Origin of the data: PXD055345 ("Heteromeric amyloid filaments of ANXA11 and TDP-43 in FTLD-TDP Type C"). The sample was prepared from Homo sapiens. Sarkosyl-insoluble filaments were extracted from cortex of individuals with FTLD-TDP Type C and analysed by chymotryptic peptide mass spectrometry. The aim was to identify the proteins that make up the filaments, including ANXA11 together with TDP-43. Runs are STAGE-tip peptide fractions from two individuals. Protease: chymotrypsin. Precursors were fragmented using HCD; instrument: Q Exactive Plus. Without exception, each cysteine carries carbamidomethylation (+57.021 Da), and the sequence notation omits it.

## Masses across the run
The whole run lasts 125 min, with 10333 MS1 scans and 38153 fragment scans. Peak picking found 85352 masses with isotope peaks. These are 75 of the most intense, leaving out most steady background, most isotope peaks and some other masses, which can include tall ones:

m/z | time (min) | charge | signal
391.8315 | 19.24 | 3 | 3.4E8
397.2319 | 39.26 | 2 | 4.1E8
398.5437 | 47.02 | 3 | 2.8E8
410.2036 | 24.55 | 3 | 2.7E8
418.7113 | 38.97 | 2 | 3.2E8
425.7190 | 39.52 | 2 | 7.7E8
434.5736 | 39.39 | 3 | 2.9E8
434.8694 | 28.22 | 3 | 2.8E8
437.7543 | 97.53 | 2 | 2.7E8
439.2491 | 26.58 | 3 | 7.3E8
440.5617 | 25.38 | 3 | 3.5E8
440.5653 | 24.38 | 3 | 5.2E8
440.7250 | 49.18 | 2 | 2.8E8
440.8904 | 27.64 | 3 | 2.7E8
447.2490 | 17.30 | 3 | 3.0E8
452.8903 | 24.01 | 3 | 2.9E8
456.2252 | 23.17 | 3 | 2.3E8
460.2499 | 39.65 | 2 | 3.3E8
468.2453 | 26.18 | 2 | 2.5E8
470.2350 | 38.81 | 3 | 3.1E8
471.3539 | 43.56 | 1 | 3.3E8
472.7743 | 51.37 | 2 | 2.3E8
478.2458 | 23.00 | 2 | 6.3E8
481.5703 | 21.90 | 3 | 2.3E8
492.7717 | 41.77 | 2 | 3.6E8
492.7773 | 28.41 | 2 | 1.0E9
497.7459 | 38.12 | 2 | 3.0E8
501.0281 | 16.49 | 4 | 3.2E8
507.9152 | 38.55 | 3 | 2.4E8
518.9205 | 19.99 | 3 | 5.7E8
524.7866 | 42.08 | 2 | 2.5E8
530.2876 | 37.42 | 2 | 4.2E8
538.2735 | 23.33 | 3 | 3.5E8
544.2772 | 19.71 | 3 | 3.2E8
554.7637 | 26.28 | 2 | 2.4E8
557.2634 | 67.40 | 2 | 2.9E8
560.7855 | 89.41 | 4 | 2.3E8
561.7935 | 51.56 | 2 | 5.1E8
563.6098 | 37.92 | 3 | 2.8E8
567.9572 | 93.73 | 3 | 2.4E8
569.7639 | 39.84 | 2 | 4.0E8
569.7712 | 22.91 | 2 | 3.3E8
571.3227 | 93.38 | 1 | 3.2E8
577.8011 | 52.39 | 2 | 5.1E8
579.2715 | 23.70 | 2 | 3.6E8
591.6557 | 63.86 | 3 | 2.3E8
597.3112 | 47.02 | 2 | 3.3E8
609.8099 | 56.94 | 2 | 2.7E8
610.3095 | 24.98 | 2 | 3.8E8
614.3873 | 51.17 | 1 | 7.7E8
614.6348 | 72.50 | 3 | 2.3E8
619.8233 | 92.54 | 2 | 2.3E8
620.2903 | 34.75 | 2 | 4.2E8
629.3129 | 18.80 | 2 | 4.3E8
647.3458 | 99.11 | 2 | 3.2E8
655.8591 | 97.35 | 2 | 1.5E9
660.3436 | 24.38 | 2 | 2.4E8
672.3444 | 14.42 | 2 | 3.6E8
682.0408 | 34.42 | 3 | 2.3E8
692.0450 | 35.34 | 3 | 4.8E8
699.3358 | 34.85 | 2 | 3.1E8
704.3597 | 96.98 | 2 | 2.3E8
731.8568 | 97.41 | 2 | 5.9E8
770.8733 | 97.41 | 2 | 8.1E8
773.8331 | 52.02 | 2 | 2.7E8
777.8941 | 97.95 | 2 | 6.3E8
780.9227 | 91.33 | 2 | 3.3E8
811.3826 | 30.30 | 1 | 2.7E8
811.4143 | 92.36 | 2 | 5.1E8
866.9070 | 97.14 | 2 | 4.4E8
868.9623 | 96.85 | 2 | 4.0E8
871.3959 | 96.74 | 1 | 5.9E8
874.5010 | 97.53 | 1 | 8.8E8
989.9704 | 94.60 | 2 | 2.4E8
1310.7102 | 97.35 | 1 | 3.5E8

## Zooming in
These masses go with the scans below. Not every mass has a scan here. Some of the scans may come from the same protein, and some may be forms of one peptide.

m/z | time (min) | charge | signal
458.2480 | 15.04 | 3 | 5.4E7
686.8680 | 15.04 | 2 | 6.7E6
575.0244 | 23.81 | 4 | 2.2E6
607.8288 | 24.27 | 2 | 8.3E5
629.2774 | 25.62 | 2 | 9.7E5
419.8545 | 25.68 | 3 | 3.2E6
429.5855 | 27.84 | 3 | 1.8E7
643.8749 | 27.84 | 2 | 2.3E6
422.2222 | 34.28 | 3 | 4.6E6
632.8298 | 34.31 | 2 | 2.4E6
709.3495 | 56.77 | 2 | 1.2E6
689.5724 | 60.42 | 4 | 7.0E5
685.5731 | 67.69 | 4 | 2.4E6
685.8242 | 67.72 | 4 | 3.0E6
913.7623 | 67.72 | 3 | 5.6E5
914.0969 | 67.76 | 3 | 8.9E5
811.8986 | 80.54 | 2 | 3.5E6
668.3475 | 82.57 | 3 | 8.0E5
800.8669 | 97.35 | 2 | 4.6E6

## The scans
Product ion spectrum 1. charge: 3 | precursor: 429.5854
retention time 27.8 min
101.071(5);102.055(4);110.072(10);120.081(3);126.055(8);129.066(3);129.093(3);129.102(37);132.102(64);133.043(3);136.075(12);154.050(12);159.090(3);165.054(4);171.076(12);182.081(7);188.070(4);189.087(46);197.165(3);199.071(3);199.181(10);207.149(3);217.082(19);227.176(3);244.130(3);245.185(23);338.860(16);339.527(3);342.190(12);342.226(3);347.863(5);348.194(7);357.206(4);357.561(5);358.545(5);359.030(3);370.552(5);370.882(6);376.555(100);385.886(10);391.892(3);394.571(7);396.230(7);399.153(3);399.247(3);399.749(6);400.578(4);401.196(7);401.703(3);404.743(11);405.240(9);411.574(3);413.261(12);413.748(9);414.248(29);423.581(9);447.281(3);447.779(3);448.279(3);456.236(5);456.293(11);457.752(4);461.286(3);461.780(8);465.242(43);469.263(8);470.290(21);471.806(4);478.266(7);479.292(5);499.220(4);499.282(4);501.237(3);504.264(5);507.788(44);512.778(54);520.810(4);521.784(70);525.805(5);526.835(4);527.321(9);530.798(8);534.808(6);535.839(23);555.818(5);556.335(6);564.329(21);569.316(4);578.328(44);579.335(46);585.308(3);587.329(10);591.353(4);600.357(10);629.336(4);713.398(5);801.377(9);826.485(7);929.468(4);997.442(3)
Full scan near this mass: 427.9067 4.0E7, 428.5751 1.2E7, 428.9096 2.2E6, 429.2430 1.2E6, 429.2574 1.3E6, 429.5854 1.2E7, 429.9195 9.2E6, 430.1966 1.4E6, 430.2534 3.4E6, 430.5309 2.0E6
Suggested sequence: SEQRKGDKILL
ID confidence: 0.99
Fragment annotation: y(1) (132.10), y(2) (245.19), y(8)++ (471.81), y(9)++ (535.84), y(9)+++ (357.56), y(10)++ (600.36), b(2) (217.08), b(4) (501.24), b(5) (629.34), b(7) (801.38), b(7)++ (401.20), b(8) (929.47), b(8)++ (465.24), b(9)++ (521.78), b(10)++ (578.33), y(2)-H2O (227.18), y(9)-H2O++ (526.84), y(9)-NH3++ (527.32), y(10)-H2O++ (591.35), b(2)-H2O (199.07), b(8)-H2O++ (456.24), b(9)-H2O++ (512.78), b(10)-H2O++ (569.32), a(2) (189.09), p-H2O+++ (423.58), internal RKG (342.23), internal QRK (413.26), Q immonium (101.07), E immonium (102.06)

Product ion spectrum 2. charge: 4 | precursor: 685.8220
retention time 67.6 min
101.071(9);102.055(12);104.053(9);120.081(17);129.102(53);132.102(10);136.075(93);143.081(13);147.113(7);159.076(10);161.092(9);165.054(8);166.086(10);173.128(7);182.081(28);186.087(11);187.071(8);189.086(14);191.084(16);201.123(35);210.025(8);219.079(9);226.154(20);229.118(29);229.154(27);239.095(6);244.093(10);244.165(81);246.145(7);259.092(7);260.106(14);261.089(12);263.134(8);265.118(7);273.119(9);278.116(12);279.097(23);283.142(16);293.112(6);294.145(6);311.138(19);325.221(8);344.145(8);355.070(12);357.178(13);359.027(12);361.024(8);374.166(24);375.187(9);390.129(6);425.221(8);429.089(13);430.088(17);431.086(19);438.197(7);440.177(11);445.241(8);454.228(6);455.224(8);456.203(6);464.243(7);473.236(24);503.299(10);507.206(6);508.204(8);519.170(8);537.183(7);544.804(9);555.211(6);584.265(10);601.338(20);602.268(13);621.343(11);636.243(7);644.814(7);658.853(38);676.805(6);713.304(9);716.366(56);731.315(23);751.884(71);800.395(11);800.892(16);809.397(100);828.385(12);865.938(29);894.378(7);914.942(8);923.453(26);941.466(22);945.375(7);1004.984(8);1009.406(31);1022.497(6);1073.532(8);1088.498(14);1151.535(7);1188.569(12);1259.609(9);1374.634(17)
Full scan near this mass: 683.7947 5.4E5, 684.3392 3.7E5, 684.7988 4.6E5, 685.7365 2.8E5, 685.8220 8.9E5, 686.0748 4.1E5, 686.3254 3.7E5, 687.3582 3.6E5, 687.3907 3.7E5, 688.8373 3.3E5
Suggested sequence: TSGQVEEYDLDADDINSRVEMKPK at M+1
ID confidence: 0.99
Fragment annotation: y(1) (147.11), y(2) (244.17), y(4) (503.30), y(10)++ (601.34), y(11)++ (658.85), y(12)++ (716.37), y(13)++ (751.88), y(14)++ (809.40), y(15)++ (865.94), y(16)++ (923.45), y(17)++ (1004.98), b(2) (189.09), b(4) (374.17), b(5) (473.24), b(7) (731.32), b(8) (894.38), b(9) (1009.41), y(1)-H2O (129.10), y(2)-H2O (226.15), y(14)-H2O++ (800.40), y(16)-NH3++ (914.94), b(5)-H2O (455.22), b(5)-NH3 (456.20), b(6)-H2O (584.27), b(7)-H2O (713.30), a(2) (161.09), a(5) (445.24), internal DA-CO (159.08), internal GQ (186.09), internal DA (187.07), internal VE-CO (201.12), internal VE (229.12), internal EE (259.09), internal EM (261.09), internal EY-CO (265.12), internal SGQ (273.12), internal YD (279.10), internal EY (293.11), internal DLD (344.15), internal QVE (357.18), internal YDLD (507.21), internal EEYD (537.18), Q immonium (101.07), E immonium (102.06), M immonium (104.05), Y immonium (136.08), y(14)-H2O++ iso1 (800.89)

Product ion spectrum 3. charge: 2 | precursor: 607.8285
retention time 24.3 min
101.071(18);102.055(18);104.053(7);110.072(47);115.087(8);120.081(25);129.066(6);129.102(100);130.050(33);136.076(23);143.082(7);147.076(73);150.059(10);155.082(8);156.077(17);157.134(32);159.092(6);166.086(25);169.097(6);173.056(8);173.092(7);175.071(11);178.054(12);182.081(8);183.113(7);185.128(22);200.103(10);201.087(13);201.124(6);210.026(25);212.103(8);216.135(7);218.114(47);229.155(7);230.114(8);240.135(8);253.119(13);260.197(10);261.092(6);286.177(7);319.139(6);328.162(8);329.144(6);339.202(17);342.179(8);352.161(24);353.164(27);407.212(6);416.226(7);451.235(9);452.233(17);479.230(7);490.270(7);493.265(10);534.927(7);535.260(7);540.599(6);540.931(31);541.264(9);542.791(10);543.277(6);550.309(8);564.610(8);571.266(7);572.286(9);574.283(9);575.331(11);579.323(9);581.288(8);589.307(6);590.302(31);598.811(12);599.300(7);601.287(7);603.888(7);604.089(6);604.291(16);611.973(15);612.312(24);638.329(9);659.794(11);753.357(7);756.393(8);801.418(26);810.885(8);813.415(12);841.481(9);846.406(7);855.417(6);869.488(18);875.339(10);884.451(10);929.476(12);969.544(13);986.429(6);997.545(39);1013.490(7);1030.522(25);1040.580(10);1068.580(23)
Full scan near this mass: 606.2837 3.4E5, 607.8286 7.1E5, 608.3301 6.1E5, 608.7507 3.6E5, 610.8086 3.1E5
Suggested sequence: ALTQGREIQAQ
ID confidence: 0.99
Fragment annotation: y(1) (147.08), y(2) (218.11), y(7) (801.42), y(8) (929.48), y(9) (1030.52), b(2) (185.13), b(3) (286.18), b(7) (756.39), b(8) (869.49), b(9) (997.55), b(10) (1068.58), y(1)-H2O (129.07), y(1)-NH3 (130.05), y(2)-H2O (200.10), y(2)-NH3 (201.09), y(3)-H2O (328.16), y(3)-NH3 (329.14), y(5)-NH3 (571.27), y(9)-NH3 (1013.49), b(9)-H2O++ (490.27), a(2) (157.13), a(9) (969.54), a(10) (1040.58), Q immonium (101.07), E immonium (102.06)

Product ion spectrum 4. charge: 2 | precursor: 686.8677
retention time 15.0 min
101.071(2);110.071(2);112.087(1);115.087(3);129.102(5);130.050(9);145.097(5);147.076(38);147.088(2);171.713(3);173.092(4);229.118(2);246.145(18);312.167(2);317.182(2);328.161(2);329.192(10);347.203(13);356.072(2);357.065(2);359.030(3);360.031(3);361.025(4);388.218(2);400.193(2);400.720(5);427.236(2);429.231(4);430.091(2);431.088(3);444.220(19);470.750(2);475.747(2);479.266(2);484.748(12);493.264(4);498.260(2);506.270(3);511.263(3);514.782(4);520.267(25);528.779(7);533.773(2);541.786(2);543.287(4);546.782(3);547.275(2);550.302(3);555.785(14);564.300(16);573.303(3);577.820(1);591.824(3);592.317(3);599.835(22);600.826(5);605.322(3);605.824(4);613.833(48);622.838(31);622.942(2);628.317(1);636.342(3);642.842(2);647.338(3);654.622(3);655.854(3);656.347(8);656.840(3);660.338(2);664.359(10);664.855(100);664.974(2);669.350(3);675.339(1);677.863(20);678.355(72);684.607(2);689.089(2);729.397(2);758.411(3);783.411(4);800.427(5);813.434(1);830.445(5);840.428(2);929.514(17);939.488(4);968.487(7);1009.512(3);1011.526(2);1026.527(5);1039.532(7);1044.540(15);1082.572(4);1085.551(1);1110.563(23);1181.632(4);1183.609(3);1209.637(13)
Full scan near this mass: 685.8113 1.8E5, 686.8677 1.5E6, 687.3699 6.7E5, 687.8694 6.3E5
Suggested sequence: TARDVTRGQAAVQ
ID confidence: 0.99
Fragment annotation: y(1) (147.08), y(2) (246.15), y(3) (317.18), y(4) (388.22), y(6) (573.30), y(7) (729.40), y(8) (830.45), y(9) (929.51), y(10) (1044.54), y(11)++ (600.83), y(12)++ (636.34), b(2) (173.09), b(3) (329.19), b(4) (444.22), b(5) (543.29), b(7)++ (400.72), b(8)++ (429.23), b(9)++ (493.26), b(10)++ (528.78), b(11)++ (564.30), b(12)++ (613.83), y(1)-NH3 (130.05), y(2)-NH3 (229.12), y(10)-H2O (1026.53), y(11)-NH3 (1183.61), y(11)-H2O++ (591.82), y(11)-NH3++ (592.32), b(3)-NH3 (312.17), b(7)-NH3 (783.41), b(8)-NH3 (840.43), b(9)-NH3 (968.49), b(9)-NH3++ (484.75), b(10)-NH3 (1039.53), b(10)-NH3++ (520.27), b(11)-NH3 (1110.56), b(11)-NH3++ (555.79), b(12)-NH3 (1209.64), b(12)-NH3++ (605.32), a(2) (145.10), p-H2O++ (677.86), p-NH3++ (678.36), internal GQAA (328.16), Q immonium (101.07), R-NH3 immonium (112.09), b(12)-NH3++ iso1 (605.82)

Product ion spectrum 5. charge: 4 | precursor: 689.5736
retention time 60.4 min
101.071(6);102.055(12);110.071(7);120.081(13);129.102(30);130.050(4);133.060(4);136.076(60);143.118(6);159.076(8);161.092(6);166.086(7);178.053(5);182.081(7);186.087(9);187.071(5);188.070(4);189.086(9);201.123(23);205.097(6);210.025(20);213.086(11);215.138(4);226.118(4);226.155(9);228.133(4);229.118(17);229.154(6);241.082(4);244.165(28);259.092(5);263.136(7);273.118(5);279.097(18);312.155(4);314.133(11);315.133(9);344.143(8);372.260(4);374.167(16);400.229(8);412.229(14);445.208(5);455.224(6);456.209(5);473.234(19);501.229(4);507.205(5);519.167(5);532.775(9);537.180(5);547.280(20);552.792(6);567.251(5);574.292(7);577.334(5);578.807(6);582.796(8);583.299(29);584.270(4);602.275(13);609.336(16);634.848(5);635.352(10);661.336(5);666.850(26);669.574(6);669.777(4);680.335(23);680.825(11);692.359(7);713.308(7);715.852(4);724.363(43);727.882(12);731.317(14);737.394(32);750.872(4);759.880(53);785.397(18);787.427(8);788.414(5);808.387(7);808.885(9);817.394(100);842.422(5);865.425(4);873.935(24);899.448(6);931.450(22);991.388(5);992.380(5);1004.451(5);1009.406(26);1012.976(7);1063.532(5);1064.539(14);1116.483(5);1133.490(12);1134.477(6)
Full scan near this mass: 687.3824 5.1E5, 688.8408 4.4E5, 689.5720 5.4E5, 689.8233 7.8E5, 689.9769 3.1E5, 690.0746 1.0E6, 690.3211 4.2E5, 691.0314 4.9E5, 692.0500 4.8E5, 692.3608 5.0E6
Suggested sequence: TSGQVEEYDLDADDINSRVEM(ox)KPK
ID confidence: 0.99
Fragment annotation: y(2) (244.17), y(3) (372.26), y(9)++ (552.79), y(10)++ (609.34), y(11)++ (666.85), y(12)++ (724.36), y(13)++ (759.88), y(14)++ (817.39), y(15)++ (873.94), y(16)++ (931.45), y(17)++ (1012.98), b(2) (189.09), b(4) (374.17), b(5) (473.23), b(6) (602.28), b(7) (731.32), b(9) (1009.41), y(1)-H2O (129.10), y(2)-H2O (226.16), y(10)-CH4SO++ (577.33), y(11)-CH4SO++ (634.85), y(12)-CH4SO++ (692.36), y(12)-NH3++ (715.85), y(13)-CH4SO++ (727.88), y(13)-H2O++ (750.87), y(14)-CH4SO++ (785.40), y(14)-H2O++ (808.39), y(14)-NH3++ (808.89), y(15)-NH3++ (865.43), y(16)-CH4SO++ (899.45), b(5)-H2O (455.22), b(5)-NH3 (456.21), b(6)-H2O (584.27), b(7)-H2O (713.31), b(9)-NH3 (992.38), a(2) (161.09), internal DA-CO (159.08), internal GQ (186.09), internal DA (187.07), internal VE-CO (201.12), internal QV (228.13), internal VE (229.12), internal EE-H2O (241.08), internal EE (259.09), internal SGQ (273.12), internal YD (279.10), internal DLD (344.14), internal YDLD (507.21), internal EEYD (537.18), Q immonium (101.07), E immonium (102.06), Y immonium (136.08)

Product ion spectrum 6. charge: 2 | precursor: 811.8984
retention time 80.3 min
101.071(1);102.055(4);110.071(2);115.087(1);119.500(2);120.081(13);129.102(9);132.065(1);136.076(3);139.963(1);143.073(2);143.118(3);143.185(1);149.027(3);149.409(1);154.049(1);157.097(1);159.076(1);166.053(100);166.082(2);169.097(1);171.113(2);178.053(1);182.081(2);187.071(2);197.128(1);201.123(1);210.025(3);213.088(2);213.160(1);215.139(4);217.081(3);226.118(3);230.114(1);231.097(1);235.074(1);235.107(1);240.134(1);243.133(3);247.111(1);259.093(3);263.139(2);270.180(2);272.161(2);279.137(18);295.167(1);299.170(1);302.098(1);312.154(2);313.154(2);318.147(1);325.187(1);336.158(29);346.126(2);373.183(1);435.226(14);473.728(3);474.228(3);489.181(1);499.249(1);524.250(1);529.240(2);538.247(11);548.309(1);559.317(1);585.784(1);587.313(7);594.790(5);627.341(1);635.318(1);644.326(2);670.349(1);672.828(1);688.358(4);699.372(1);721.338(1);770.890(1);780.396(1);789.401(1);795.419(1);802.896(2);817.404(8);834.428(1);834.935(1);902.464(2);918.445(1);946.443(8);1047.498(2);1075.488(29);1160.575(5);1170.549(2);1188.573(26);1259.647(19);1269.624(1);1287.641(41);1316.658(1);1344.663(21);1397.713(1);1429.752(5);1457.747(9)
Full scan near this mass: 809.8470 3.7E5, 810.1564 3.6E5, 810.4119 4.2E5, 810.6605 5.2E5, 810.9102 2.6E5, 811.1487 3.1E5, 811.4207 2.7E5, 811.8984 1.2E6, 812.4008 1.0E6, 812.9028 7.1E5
Suggested sequence: RSETITEEELVGLM(ox)
ID confidence: 0.99
Fragment annotation: y(1) (166.05), y(2) (279.14), y(3) (336.16), y(4) (435.23), y(5) (548.31), b(3) (373.18), b(4) (474.23), b(5) (587.31), b(6) (688.36), b(7) (817.40), b(8) (946.44), b(8)++ (473.73), b(9) (1075.49), b(9)++ (538.25), b(10) (1188.57), b(10)++ (594.79), b(11) (1287.64), b(11)++ (644.33), b(12) (1344.66), b(12)++ (672.83), b(13) (1457.75), y(2)-CH4SO (215.14), y(3)-CH4SO (272.16), y(3)-H2O (318.15), b(6)-H2O (670.35), b(9)-H2O++ (529.24), b(10)-H2O++ (585.78), b(11)-H2O (1269.62), b(11)-H2O++ (635.32), a(5) (559.32), a(8) (918.45), a(9) (1047.50), a(10) (1160.58), a(11) (1259.65), a(12) (1316.66), a(13) (1429.75), p-H2O++ (802.90), internal VG-CO (129.10), internal GL-CO (143.12), internal VG (157.10), internal GL (171.11), internal ET-H2O (213.09), internal LV (213.16), internal SE (217.08), internal ET (231.10), internal EL (243.13), internal EE (259.09), internal LVG (270.18), internal TEEE (489.18), E immonium (102.06)

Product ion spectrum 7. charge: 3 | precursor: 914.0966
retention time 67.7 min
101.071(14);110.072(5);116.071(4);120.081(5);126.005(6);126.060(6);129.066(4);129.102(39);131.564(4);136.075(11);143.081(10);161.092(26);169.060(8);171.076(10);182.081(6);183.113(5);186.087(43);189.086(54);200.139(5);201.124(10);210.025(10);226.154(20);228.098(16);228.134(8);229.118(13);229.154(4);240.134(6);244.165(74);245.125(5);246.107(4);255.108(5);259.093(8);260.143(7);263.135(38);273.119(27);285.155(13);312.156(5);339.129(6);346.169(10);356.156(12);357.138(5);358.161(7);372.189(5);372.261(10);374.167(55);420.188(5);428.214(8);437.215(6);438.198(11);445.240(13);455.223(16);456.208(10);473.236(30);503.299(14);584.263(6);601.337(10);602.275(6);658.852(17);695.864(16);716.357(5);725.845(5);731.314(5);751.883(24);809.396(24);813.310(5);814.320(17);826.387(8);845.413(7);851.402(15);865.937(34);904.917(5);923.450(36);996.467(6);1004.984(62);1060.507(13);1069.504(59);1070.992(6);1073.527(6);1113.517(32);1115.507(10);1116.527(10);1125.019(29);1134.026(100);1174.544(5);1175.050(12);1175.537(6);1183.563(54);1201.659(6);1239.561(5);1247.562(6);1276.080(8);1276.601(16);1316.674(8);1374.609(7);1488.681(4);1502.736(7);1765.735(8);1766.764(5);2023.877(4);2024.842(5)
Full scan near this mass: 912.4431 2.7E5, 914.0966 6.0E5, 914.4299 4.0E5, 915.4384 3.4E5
Suggested sequence: TSGQVEEYDLDADDINSRVEMKPK at M+1
ID confidence: 0.99
Fragment annotation: y(2) (244.17), y(3) (372.26), y(4) (503.30), y(10) (1201.66), y(10)++ (601.34), y(11)++ (658.85), y(12)++ (716.36), y(13)++ (751.88), y(14)++ (809.40), y(15)++ (865.94), y(16)++ (923.45), y(17)++ (1004.98), y(18)++ (1069.50), y(19)++ (1134.03), y(20)++ (1183.56), b(2) (189.09), b(3) (246.11), b(4) (374.17), b(5) (473.24), b(6) (602.28), b(7) (731.31), b(16) (1765.74), y(1)-H2O (129.10), y(2)-H2O (226.15), y(17)-NH3++ (996.47), y(18)-H2O++ (1060.51), y(19)-H2O++ (1125.02), y(20)-H2O++ (1174.54), y(20)-NH3++ (1175.05), b(2)-H2O (171.08), b(3)-H2O (228.10), b(4)-H2O (356.16), b(4)-NH3 (357.14), b(5)-H2O (455.22), b(5)-NH3 (456.21), b(6)-H2O (584.26), b(22)-H2O++ (1239.56), a(2) (161.09), a(4) (346.17), a(5) (445.24), internal GQ (186.09), internal QV-CO (200.14), internal VE-CO (201.12), internal QV (228.13), internal VE (229.12), internal SGQ-H2O (255.11), internal EE (259.09), internal MK (260.14), internal SGQ (273.12), internal GQV (285.16), internal VEE (358.16), internal SGQV (372.19), Q immonium (101.07), Y immonium (136.08)

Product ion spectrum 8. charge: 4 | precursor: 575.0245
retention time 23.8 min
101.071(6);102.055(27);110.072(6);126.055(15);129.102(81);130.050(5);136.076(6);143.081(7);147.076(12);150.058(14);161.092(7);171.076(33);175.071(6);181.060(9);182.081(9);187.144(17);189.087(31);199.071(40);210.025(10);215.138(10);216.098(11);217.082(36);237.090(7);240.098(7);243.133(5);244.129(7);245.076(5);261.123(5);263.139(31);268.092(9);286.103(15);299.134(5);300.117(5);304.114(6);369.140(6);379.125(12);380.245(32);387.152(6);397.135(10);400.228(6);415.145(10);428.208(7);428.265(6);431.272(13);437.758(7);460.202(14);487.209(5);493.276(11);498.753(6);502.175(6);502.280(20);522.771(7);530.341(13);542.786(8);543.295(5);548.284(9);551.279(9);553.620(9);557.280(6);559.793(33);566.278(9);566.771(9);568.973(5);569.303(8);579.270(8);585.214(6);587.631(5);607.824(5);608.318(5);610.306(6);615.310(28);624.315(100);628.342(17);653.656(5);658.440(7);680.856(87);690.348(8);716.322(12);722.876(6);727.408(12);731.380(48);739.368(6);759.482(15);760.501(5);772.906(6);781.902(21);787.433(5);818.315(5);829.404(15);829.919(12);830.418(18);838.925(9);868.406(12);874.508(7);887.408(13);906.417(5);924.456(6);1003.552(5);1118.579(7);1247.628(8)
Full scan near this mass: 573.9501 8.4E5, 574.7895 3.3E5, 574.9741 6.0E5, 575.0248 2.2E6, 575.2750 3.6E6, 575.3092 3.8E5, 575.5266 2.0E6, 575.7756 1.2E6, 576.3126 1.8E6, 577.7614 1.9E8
Suggested sequence: no reliable match

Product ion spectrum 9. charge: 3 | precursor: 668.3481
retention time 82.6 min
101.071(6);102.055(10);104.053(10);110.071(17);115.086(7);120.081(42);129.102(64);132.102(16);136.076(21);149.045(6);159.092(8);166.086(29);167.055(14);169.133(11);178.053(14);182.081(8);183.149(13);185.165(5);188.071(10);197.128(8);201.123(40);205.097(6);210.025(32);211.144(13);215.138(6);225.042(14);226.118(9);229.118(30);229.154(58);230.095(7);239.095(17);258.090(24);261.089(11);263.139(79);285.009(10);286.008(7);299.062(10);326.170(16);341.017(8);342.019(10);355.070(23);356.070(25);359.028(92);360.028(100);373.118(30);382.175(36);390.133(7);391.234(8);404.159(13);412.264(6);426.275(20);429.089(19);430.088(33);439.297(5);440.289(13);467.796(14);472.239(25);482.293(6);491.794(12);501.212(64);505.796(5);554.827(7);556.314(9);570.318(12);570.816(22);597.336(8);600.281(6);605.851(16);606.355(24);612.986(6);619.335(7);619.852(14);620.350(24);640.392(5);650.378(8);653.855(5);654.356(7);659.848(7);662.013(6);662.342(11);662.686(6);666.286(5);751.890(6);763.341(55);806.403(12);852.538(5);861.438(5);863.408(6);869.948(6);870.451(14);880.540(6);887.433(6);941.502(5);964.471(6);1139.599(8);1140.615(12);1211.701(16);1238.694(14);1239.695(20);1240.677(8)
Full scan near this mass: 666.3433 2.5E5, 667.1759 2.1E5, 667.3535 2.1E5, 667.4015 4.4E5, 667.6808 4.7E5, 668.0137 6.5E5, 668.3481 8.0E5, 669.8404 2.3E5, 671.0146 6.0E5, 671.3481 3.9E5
Suggested sequence: DLLRKGPVMEVPCDKPF at M+2
ID confidence: 0.99
Fragment annotation: y(1) (166.09), y(2) (263.14), y(3) (391.23), y(5) (666.29), y(6) (763.34), y(6)++ (382.18), b(2) (229.12), b(9)++ (505.80), b(10)++ (570.32), b(11) (1238.69), b(11)++ (619.85), b(15)++ (869.95), b(15)-NH3++ (861.44), a(2) (201.12), p-NH3+++ (662.01), internal EVP (326.17), internal PCD (373.12), internal CDK (404.16), internal PCDK (501.21), E immonium (102.06), M immonium (104.05), F immonium (120.08), b(10)++ iso1 (570.82), b(11)++ iso1 (620.35), p-NH3+++ iso1 (662.34), b(15)++ iso1 (870.45), b(11) iso1 (1239.70)

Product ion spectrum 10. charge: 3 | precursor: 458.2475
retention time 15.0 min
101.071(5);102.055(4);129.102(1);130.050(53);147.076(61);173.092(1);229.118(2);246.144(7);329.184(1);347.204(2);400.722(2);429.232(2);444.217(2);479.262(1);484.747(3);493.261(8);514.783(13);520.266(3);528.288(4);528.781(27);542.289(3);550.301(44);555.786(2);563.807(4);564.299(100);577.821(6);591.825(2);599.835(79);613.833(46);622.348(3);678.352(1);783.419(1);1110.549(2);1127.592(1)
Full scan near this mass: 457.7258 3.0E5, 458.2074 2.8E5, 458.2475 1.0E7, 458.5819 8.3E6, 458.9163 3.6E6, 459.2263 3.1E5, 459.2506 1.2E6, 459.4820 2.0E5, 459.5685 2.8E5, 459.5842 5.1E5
The same neutral mass as scan 4, at another charge and at about the same time. Recurring here: scan 4's b(7)++, b(8)++, b(9)++, b(10)++, b(11)++, b(12)++, y(1) and y(2).
Suggested sequence: TARDVTRGQAAVQ
ID confidence: 0.99
Fragment annotation: y(1) (147.08), y(2) (246.14), b(2) (173.09), b(4) (444.22), b(7)++ (400.72), b(8)++ (429.23), b(9)++ (493.26), b(10)++ (528.78), b(11) (1127.59), b(11)++ (564.30), b(12)++ (613.83), y(1)-NH3 (130.05), y(2)-NH3 (229.12), y(11)-H2O++ (591.83), b(9)-NH3++ (484.75), b(10)-NH3++ (520.27), b(11)-NH3++ (555.79), Q immonium (101.07)

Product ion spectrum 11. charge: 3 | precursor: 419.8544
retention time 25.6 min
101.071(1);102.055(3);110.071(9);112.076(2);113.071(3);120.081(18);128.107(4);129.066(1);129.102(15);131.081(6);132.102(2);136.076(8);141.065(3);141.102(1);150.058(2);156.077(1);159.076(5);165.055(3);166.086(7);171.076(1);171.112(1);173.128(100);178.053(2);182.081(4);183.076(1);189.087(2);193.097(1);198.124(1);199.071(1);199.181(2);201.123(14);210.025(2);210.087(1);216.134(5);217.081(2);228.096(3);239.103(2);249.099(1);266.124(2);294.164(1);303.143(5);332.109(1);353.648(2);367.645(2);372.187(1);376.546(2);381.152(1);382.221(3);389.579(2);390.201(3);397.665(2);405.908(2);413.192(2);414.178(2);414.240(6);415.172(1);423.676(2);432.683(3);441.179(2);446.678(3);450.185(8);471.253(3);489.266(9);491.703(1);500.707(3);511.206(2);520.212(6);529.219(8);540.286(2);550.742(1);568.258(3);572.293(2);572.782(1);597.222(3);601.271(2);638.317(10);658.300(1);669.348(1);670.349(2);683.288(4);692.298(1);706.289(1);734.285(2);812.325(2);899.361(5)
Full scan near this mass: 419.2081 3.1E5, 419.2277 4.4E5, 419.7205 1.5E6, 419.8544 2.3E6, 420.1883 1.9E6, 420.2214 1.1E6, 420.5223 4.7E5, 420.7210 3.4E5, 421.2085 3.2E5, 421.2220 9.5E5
Suggested sequence: SLGTSEDHQHF
ID confidence: 0.99
Fragment annotation: y(1) (166.09), y(2) (303.14), y(4) (568.26), y(5) (683.29), y(6) (812.33), y(7) (899.36), y(7)++ (450.19), y(8)++ (500.71), y(9)++ (529.22), b(2) (201.12), b(8)++ (414.18), y(3)-H2O (413.19), y(6)-H2O++ (397.67), y(7)-H2O++ (441.18), y(8)-H2O++ (491.70), y(9)-H2O++ (520.21), a(2) (173.13), internal GT-CO (131.08), internal GT-H2O (141.07), internal GT (159.08), internal TS-H2O (171.08), internal LG (171.11), internal TS (189.09), internal SE-H2O (199.07), internal SE (217.08), internal HQ (266.12), internal SED (332.11), internal DHQ (381.15), Q immonium (101.07), E immonium (102.06), H immonium (110.07), F immonium (120.08)

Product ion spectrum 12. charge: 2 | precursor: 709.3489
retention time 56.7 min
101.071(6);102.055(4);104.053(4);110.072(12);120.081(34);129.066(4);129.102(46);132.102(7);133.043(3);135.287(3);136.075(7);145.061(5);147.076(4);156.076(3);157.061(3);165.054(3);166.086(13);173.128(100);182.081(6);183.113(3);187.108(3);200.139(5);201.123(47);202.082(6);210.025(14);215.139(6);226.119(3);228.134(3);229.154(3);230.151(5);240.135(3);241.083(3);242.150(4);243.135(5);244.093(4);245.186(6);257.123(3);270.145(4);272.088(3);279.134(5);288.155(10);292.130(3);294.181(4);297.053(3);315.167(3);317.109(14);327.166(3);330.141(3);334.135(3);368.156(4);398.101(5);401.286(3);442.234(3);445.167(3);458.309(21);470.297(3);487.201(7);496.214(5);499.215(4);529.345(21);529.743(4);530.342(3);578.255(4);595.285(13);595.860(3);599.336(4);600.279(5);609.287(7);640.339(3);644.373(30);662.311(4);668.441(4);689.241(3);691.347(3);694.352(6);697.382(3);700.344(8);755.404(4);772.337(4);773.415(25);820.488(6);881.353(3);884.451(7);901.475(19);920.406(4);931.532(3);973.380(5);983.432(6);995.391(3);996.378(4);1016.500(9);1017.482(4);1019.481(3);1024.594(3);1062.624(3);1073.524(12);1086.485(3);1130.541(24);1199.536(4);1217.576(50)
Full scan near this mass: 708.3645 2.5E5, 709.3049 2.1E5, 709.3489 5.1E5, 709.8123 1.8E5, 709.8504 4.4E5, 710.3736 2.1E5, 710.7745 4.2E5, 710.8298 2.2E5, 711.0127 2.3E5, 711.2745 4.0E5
Suggested sequence: SLSGGDQEDAGRIL
ID confidence: 0.99
Fragment annotation: y(1) (132.10), y(2) (245.19), y(3) (401.29), y(4) (458.31), y(5) (529.35), y(6) (644.37), y(7) (773.42), y(8) (901.48), y(9) (1016.50), y(10) (1073.52), y(11) (1130.54), y(12) (1217.58), y(12)++ (609.29), b(2) (201.12), b(3) (288.16), y(7)-H2O (755.40), y(8)-NH3 (884.45), y(8)-H2O++ (442.23), b(2)-H2O (183.11), b(3)-H2O (270.15), b(4)-H2O (327.17), b(6)-H2O (499.22), b(12)-H2O++ (578.26), a(2) (173.13), p-H2O++ (700.34), internal AG (129.07), internal SG (145.06), internal SGG (202.08), internal DQ (244.09), internal LSGG (315.17), internal SGGD (317.11), Q immonium (101.07), E immonium (102.06)
Probable co-eluting peptide: LDKLEPSKITKF (2+), giving y(1) (166.09), y(2) (294.18), b(4) (470.30), b(5) (599.34), y(7) (820.49), y(9) (1062.62)

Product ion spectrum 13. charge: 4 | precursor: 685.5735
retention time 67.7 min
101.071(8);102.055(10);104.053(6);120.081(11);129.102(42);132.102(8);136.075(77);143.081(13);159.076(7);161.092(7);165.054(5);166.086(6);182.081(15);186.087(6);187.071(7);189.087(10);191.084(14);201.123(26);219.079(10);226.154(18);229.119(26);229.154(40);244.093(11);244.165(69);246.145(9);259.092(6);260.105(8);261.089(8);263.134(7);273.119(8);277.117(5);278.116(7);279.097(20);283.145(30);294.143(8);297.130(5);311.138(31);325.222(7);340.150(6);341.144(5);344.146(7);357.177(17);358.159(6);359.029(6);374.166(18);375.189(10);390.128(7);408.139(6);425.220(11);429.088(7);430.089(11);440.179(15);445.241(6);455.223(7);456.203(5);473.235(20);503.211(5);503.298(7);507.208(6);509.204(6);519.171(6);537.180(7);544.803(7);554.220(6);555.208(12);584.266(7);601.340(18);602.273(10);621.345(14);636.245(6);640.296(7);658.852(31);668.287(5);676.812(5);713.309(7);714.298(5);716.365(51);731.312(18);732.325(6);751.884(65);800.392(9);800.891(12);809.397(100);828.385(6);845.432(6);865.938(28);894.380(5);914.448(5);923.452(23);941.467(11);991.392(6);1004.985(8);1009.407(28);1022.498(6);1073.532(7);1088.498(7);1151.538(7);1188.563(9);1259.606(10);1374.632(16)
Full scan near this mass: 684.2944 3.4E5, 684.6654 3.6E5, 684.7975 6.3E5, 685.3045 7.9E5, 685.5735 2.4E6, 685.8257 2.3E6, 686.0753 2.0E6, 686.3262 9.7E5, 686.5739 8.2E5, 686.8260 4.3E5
Compared with scan 5, this peptide measures about 16.00 Da lighter. Shared peaks include scan 5's b(2), b(4), b(5), b(6), b(7), b(9) and y(2). Moved by the same mass, divided by the ion's charge: scan 5's y(10)++ to 601.34, y(11)++ to 658.85, y(12)++ to 716.37, y(13)++ to 751.88, y(14)++ to 809.40.
Suggested sequence: TSGQVEEYDLDADDINSRVEMKPK
ID confidence: 0.99
Fragment annotation: y(2) (244.17), y(4) (503.30), y(10)++ (601.34), y(11)++ (658.85), y(12)++ (716.37), y(13)++ (751.88), y(14)++ (809.40), y(15)++ (865.94), y(16)++ (923.45), y(17)++ (1004.99), b(2) (189.09), b(4) (374.17), b(5) (473.24), b(6) (602.27), b(7) (731.31), b(8) (894.38), b(9) (1009.41), y(1)-H2O (129.10), y(2)-H2O (226.15), y(14)-H2O++ (800.39), y(14)-NH3++ (800.89), y(16)-H2O++ (914.45), b(5)-H2O (455.22), b(5)-NH3 (456.20), b(6)-H2O (584.27), b(7)-H2O (713.31), b(7)-NH3 (714.30), b(9)-H2O (991.39), a(2) (161.09), a(5) (445.24), internal DA-CO (159.08), internal GQ (186.09), internal DA (187.07), internal VE-CO (201.12), internal VE (229.12), internal EE (259.09), internal EM (261.09), internal SGQ (273.12), internal YD (279.10), internal VEE-H2O (340.15), internal DLD (344.15), internal QVE (357.18), internal VEE (358.16), internal EYD-H2O (390.13), internal EYD (408.14), internal YDLD (507.21), internal EEYD (537.18), Q immonium (101.07), E immonium (102.06), M immonium (104.05), Y immonium (136.08)

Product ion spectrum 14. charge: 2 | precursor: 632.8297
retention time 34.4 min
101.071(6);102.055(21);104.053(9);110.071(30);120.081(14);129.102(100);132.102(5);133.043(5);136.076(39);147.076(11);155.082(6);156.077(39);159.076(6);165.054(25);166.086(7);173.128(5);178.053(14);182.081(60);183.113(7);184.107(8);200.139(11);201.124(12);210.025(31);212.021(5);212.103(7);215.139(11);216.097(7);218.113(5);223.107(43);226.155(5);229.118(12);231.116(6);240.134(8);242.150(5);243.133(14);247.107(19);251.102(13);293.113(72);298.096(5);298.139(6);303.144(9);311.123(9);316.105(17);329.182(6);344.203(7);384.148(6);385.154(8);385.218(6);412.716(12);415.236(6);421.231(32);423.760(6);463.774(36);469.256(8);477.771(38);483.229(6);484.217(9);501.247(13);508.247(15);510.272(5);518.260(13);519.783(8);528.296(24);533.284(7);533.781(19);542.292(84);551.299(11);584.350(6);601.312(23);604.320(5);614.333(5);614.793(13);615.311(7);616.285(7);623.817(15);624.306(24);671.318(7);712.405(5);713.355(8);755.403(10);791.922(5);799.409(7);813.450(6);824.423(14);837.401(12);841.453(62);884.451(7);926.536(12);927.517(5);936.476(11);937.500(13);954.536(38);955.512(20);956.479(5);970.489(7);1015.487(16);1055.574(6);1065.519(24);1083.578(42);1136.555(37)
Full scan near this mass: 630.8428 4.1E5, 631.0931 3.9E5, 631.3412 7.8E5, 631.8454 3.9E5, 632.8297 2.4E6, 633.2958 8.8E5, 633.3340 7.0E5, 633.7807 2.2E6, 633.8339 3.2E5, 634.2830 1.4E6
Suggested sequence: KAEVRGAEIEY
ID confidence: 0.99
Fragment annotation: y(1) (182.08), y(2) (311.12), y(7) (837.40), y(8) (936.48), y(9) (1065.52), y(10) (1136.56), b(2) (200.14), b(3) (329.18), b(5) (584.35), b(7) (712.41), b(8) (841.45), b(8)++ (421.23), b(9) (954.54), b(9)++ (477.77), b(10) (1083.58), b(10)++ (542.29), y(2)-H2O (293.11), b(2)-NH3 (183.11), b(8)-NH3 (824.42), b(8)-NH3++ (412.72), b(9)-NH3 (937.50), b(9)-NH3++ (469.26), b(10)-H2O++ (533.28), b(10)-NH3++ (533.78), a(9) (926.54), internal EV-CO (201.12), internal EI-CO (215.14), internal EV (229.12), internal EI (243.13), internal EVR (385.22), E immonium (102.06), Y immonium (136.08)

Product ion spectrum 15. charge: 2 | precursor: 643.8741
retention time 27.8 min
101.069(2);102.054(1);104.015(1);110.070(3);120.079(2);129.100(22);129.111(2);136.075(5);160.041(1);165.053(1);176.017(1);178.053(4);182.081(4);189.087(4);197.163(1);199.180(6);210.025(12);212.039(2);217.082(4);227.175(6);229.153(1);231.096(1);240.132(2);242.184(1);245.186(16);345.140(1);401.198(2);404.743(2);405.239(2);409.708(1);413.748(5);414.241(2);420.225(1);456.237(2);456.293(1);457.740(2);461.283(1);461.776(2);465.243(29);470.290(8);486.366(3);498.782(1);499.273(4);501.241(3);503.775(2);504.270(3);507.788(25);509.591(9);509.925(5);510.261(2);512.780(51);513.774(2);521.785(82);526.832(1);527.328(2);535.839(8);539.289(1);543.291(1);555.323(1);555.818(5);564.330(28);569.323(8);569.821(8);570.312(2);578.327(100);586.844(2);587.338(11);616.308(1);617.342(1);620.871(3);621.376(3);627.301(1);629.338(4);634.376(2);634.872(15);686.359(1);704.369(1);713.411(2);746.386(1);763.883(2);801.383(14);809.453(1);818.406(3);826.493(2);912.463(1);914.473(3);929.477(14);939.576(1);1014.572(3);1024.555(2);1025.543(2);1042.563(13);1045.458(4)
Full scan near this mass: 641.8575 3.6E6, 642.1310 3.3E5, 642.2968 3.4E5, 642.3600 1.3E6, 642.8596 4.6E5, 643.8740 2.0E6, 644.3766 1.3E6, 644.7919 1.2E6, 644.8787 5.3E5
The same neutral mass as scan 1, in a different charge state and at about the same time. Recurring here: scan 1's b(7), b(7)++, b(8), b(8)++, b(9)++, b(10)++, y(2) and y(9)++.
Suggested sequence: SEQRKGDKILL
ID confidence: 0.99
Fragment annotation: y(2) (245.19), y(4) (486.37), y(9)++ (535.84), b(2) (217.08), b(3) (345.14), b(4) (501.24), b(5) (629.34), b(6) (686.36), b(7) (801.38), b(7)++ (401.20), b(8) (929.48), b(8)++ (465.24), b(9) (1042.56), b(9)++ (521.79), b(10)++ (578.33), y(2)-H2O (227.18), y(9)-H2O++ (526.83), y(9)-NH3++ (527.33), b(8)-H2O++ (456.24), b(9)-H2O (1024.56), b(9)-NH3 (1025.54), b(9)-H2O++ (512.78), b(10)-H2O++ (569.32), a(2) (189.09), a(9) (1014.57), p-H2O++ (634.87), internal KI (242.18), Q immonium (101.07), E immonium (102.05), b(10)-H2O++ iso1 (569.82)

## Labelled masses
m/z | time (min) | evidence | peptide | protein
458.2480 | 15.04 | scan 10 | TARDVTRGQAAVQ | CBR1
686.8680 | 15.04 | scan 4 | TARDVTRGQAAVQ | CBR1
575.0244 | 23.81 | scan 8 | unlabelled | -
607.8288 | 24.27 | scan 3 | ALTQGREIQAQ | NAGK
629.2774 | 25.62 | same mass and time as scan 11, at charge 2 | SLGTSEDHQHF | MYDGF
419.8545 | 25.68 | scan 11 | SLGTSEDHQHF | MYDGF
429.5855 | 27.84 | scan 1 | SEQRKGDKILL | CBR1
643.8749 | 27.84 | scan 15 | SEQRKGDKILL | CBR1
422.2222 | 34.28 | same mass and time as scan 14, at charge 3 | KAEVRGAEIEY | MYDGF
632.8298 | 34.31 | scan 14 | KAEVRGAEIEY | MYDGF
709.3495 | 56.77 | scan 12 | SLSGGDQEDAGRIL | NAGK
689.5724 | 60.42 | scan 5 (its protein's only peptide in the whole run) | TSGQVEEYDLDADDINSRVEM(ox)KPK | AQP1 (rests on one peptide)
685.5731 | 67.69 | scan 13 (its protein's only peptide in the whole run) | TSGQVEEYDLDADDINSRVEMKPK | AQP1 (rests on one peptide)
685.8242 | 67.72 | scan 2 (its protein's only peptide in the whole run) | TSGQVEEYDLDADDINSRVEMKPK at M+1 | AQP1 (rests on one peptide)
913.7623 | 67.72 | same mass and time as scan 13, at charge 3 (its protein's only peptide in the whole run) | TSGQVEEYDLDADDINSRVEMKPK | AQP1 (rests on one peptide)
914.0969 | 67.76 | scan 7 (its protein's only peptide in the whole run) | TSGQVEEYDLDADDINSRVEMKPK at M+1 | AQP1 (rests on one peptide)
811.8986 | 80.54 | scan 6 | RSETITEEELVGLM(ox) | CBR1
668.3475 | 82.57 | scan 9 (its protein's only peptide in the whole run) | DLLRKGPVMEVPCDKPF at M+2 | CAMKK1 (rests on one peptide)
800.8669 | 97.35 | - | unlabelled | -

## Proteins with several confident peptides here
- Scans 1, 4, 6, 10 and 15: 3 peptides of Carbonyl reductase [NADPH] 1 (CBR1, P16152). These scans cover residues 36-48, 159-172 and 213-223 of its 277 residues.
- Scans 3 and 12: 2 peptides of N-acetyl-D-glucosamine kinase (NAGK, Q9UJ70). These scans cover residues 74-87 and 286-296 of its 344 residues.
- Scans 11 and 14: 2 peptides of Myeloid-derived growth factor (MYDGF, Q969H8). These scans cover residues 80-90 and 109-119 of its 173 residues.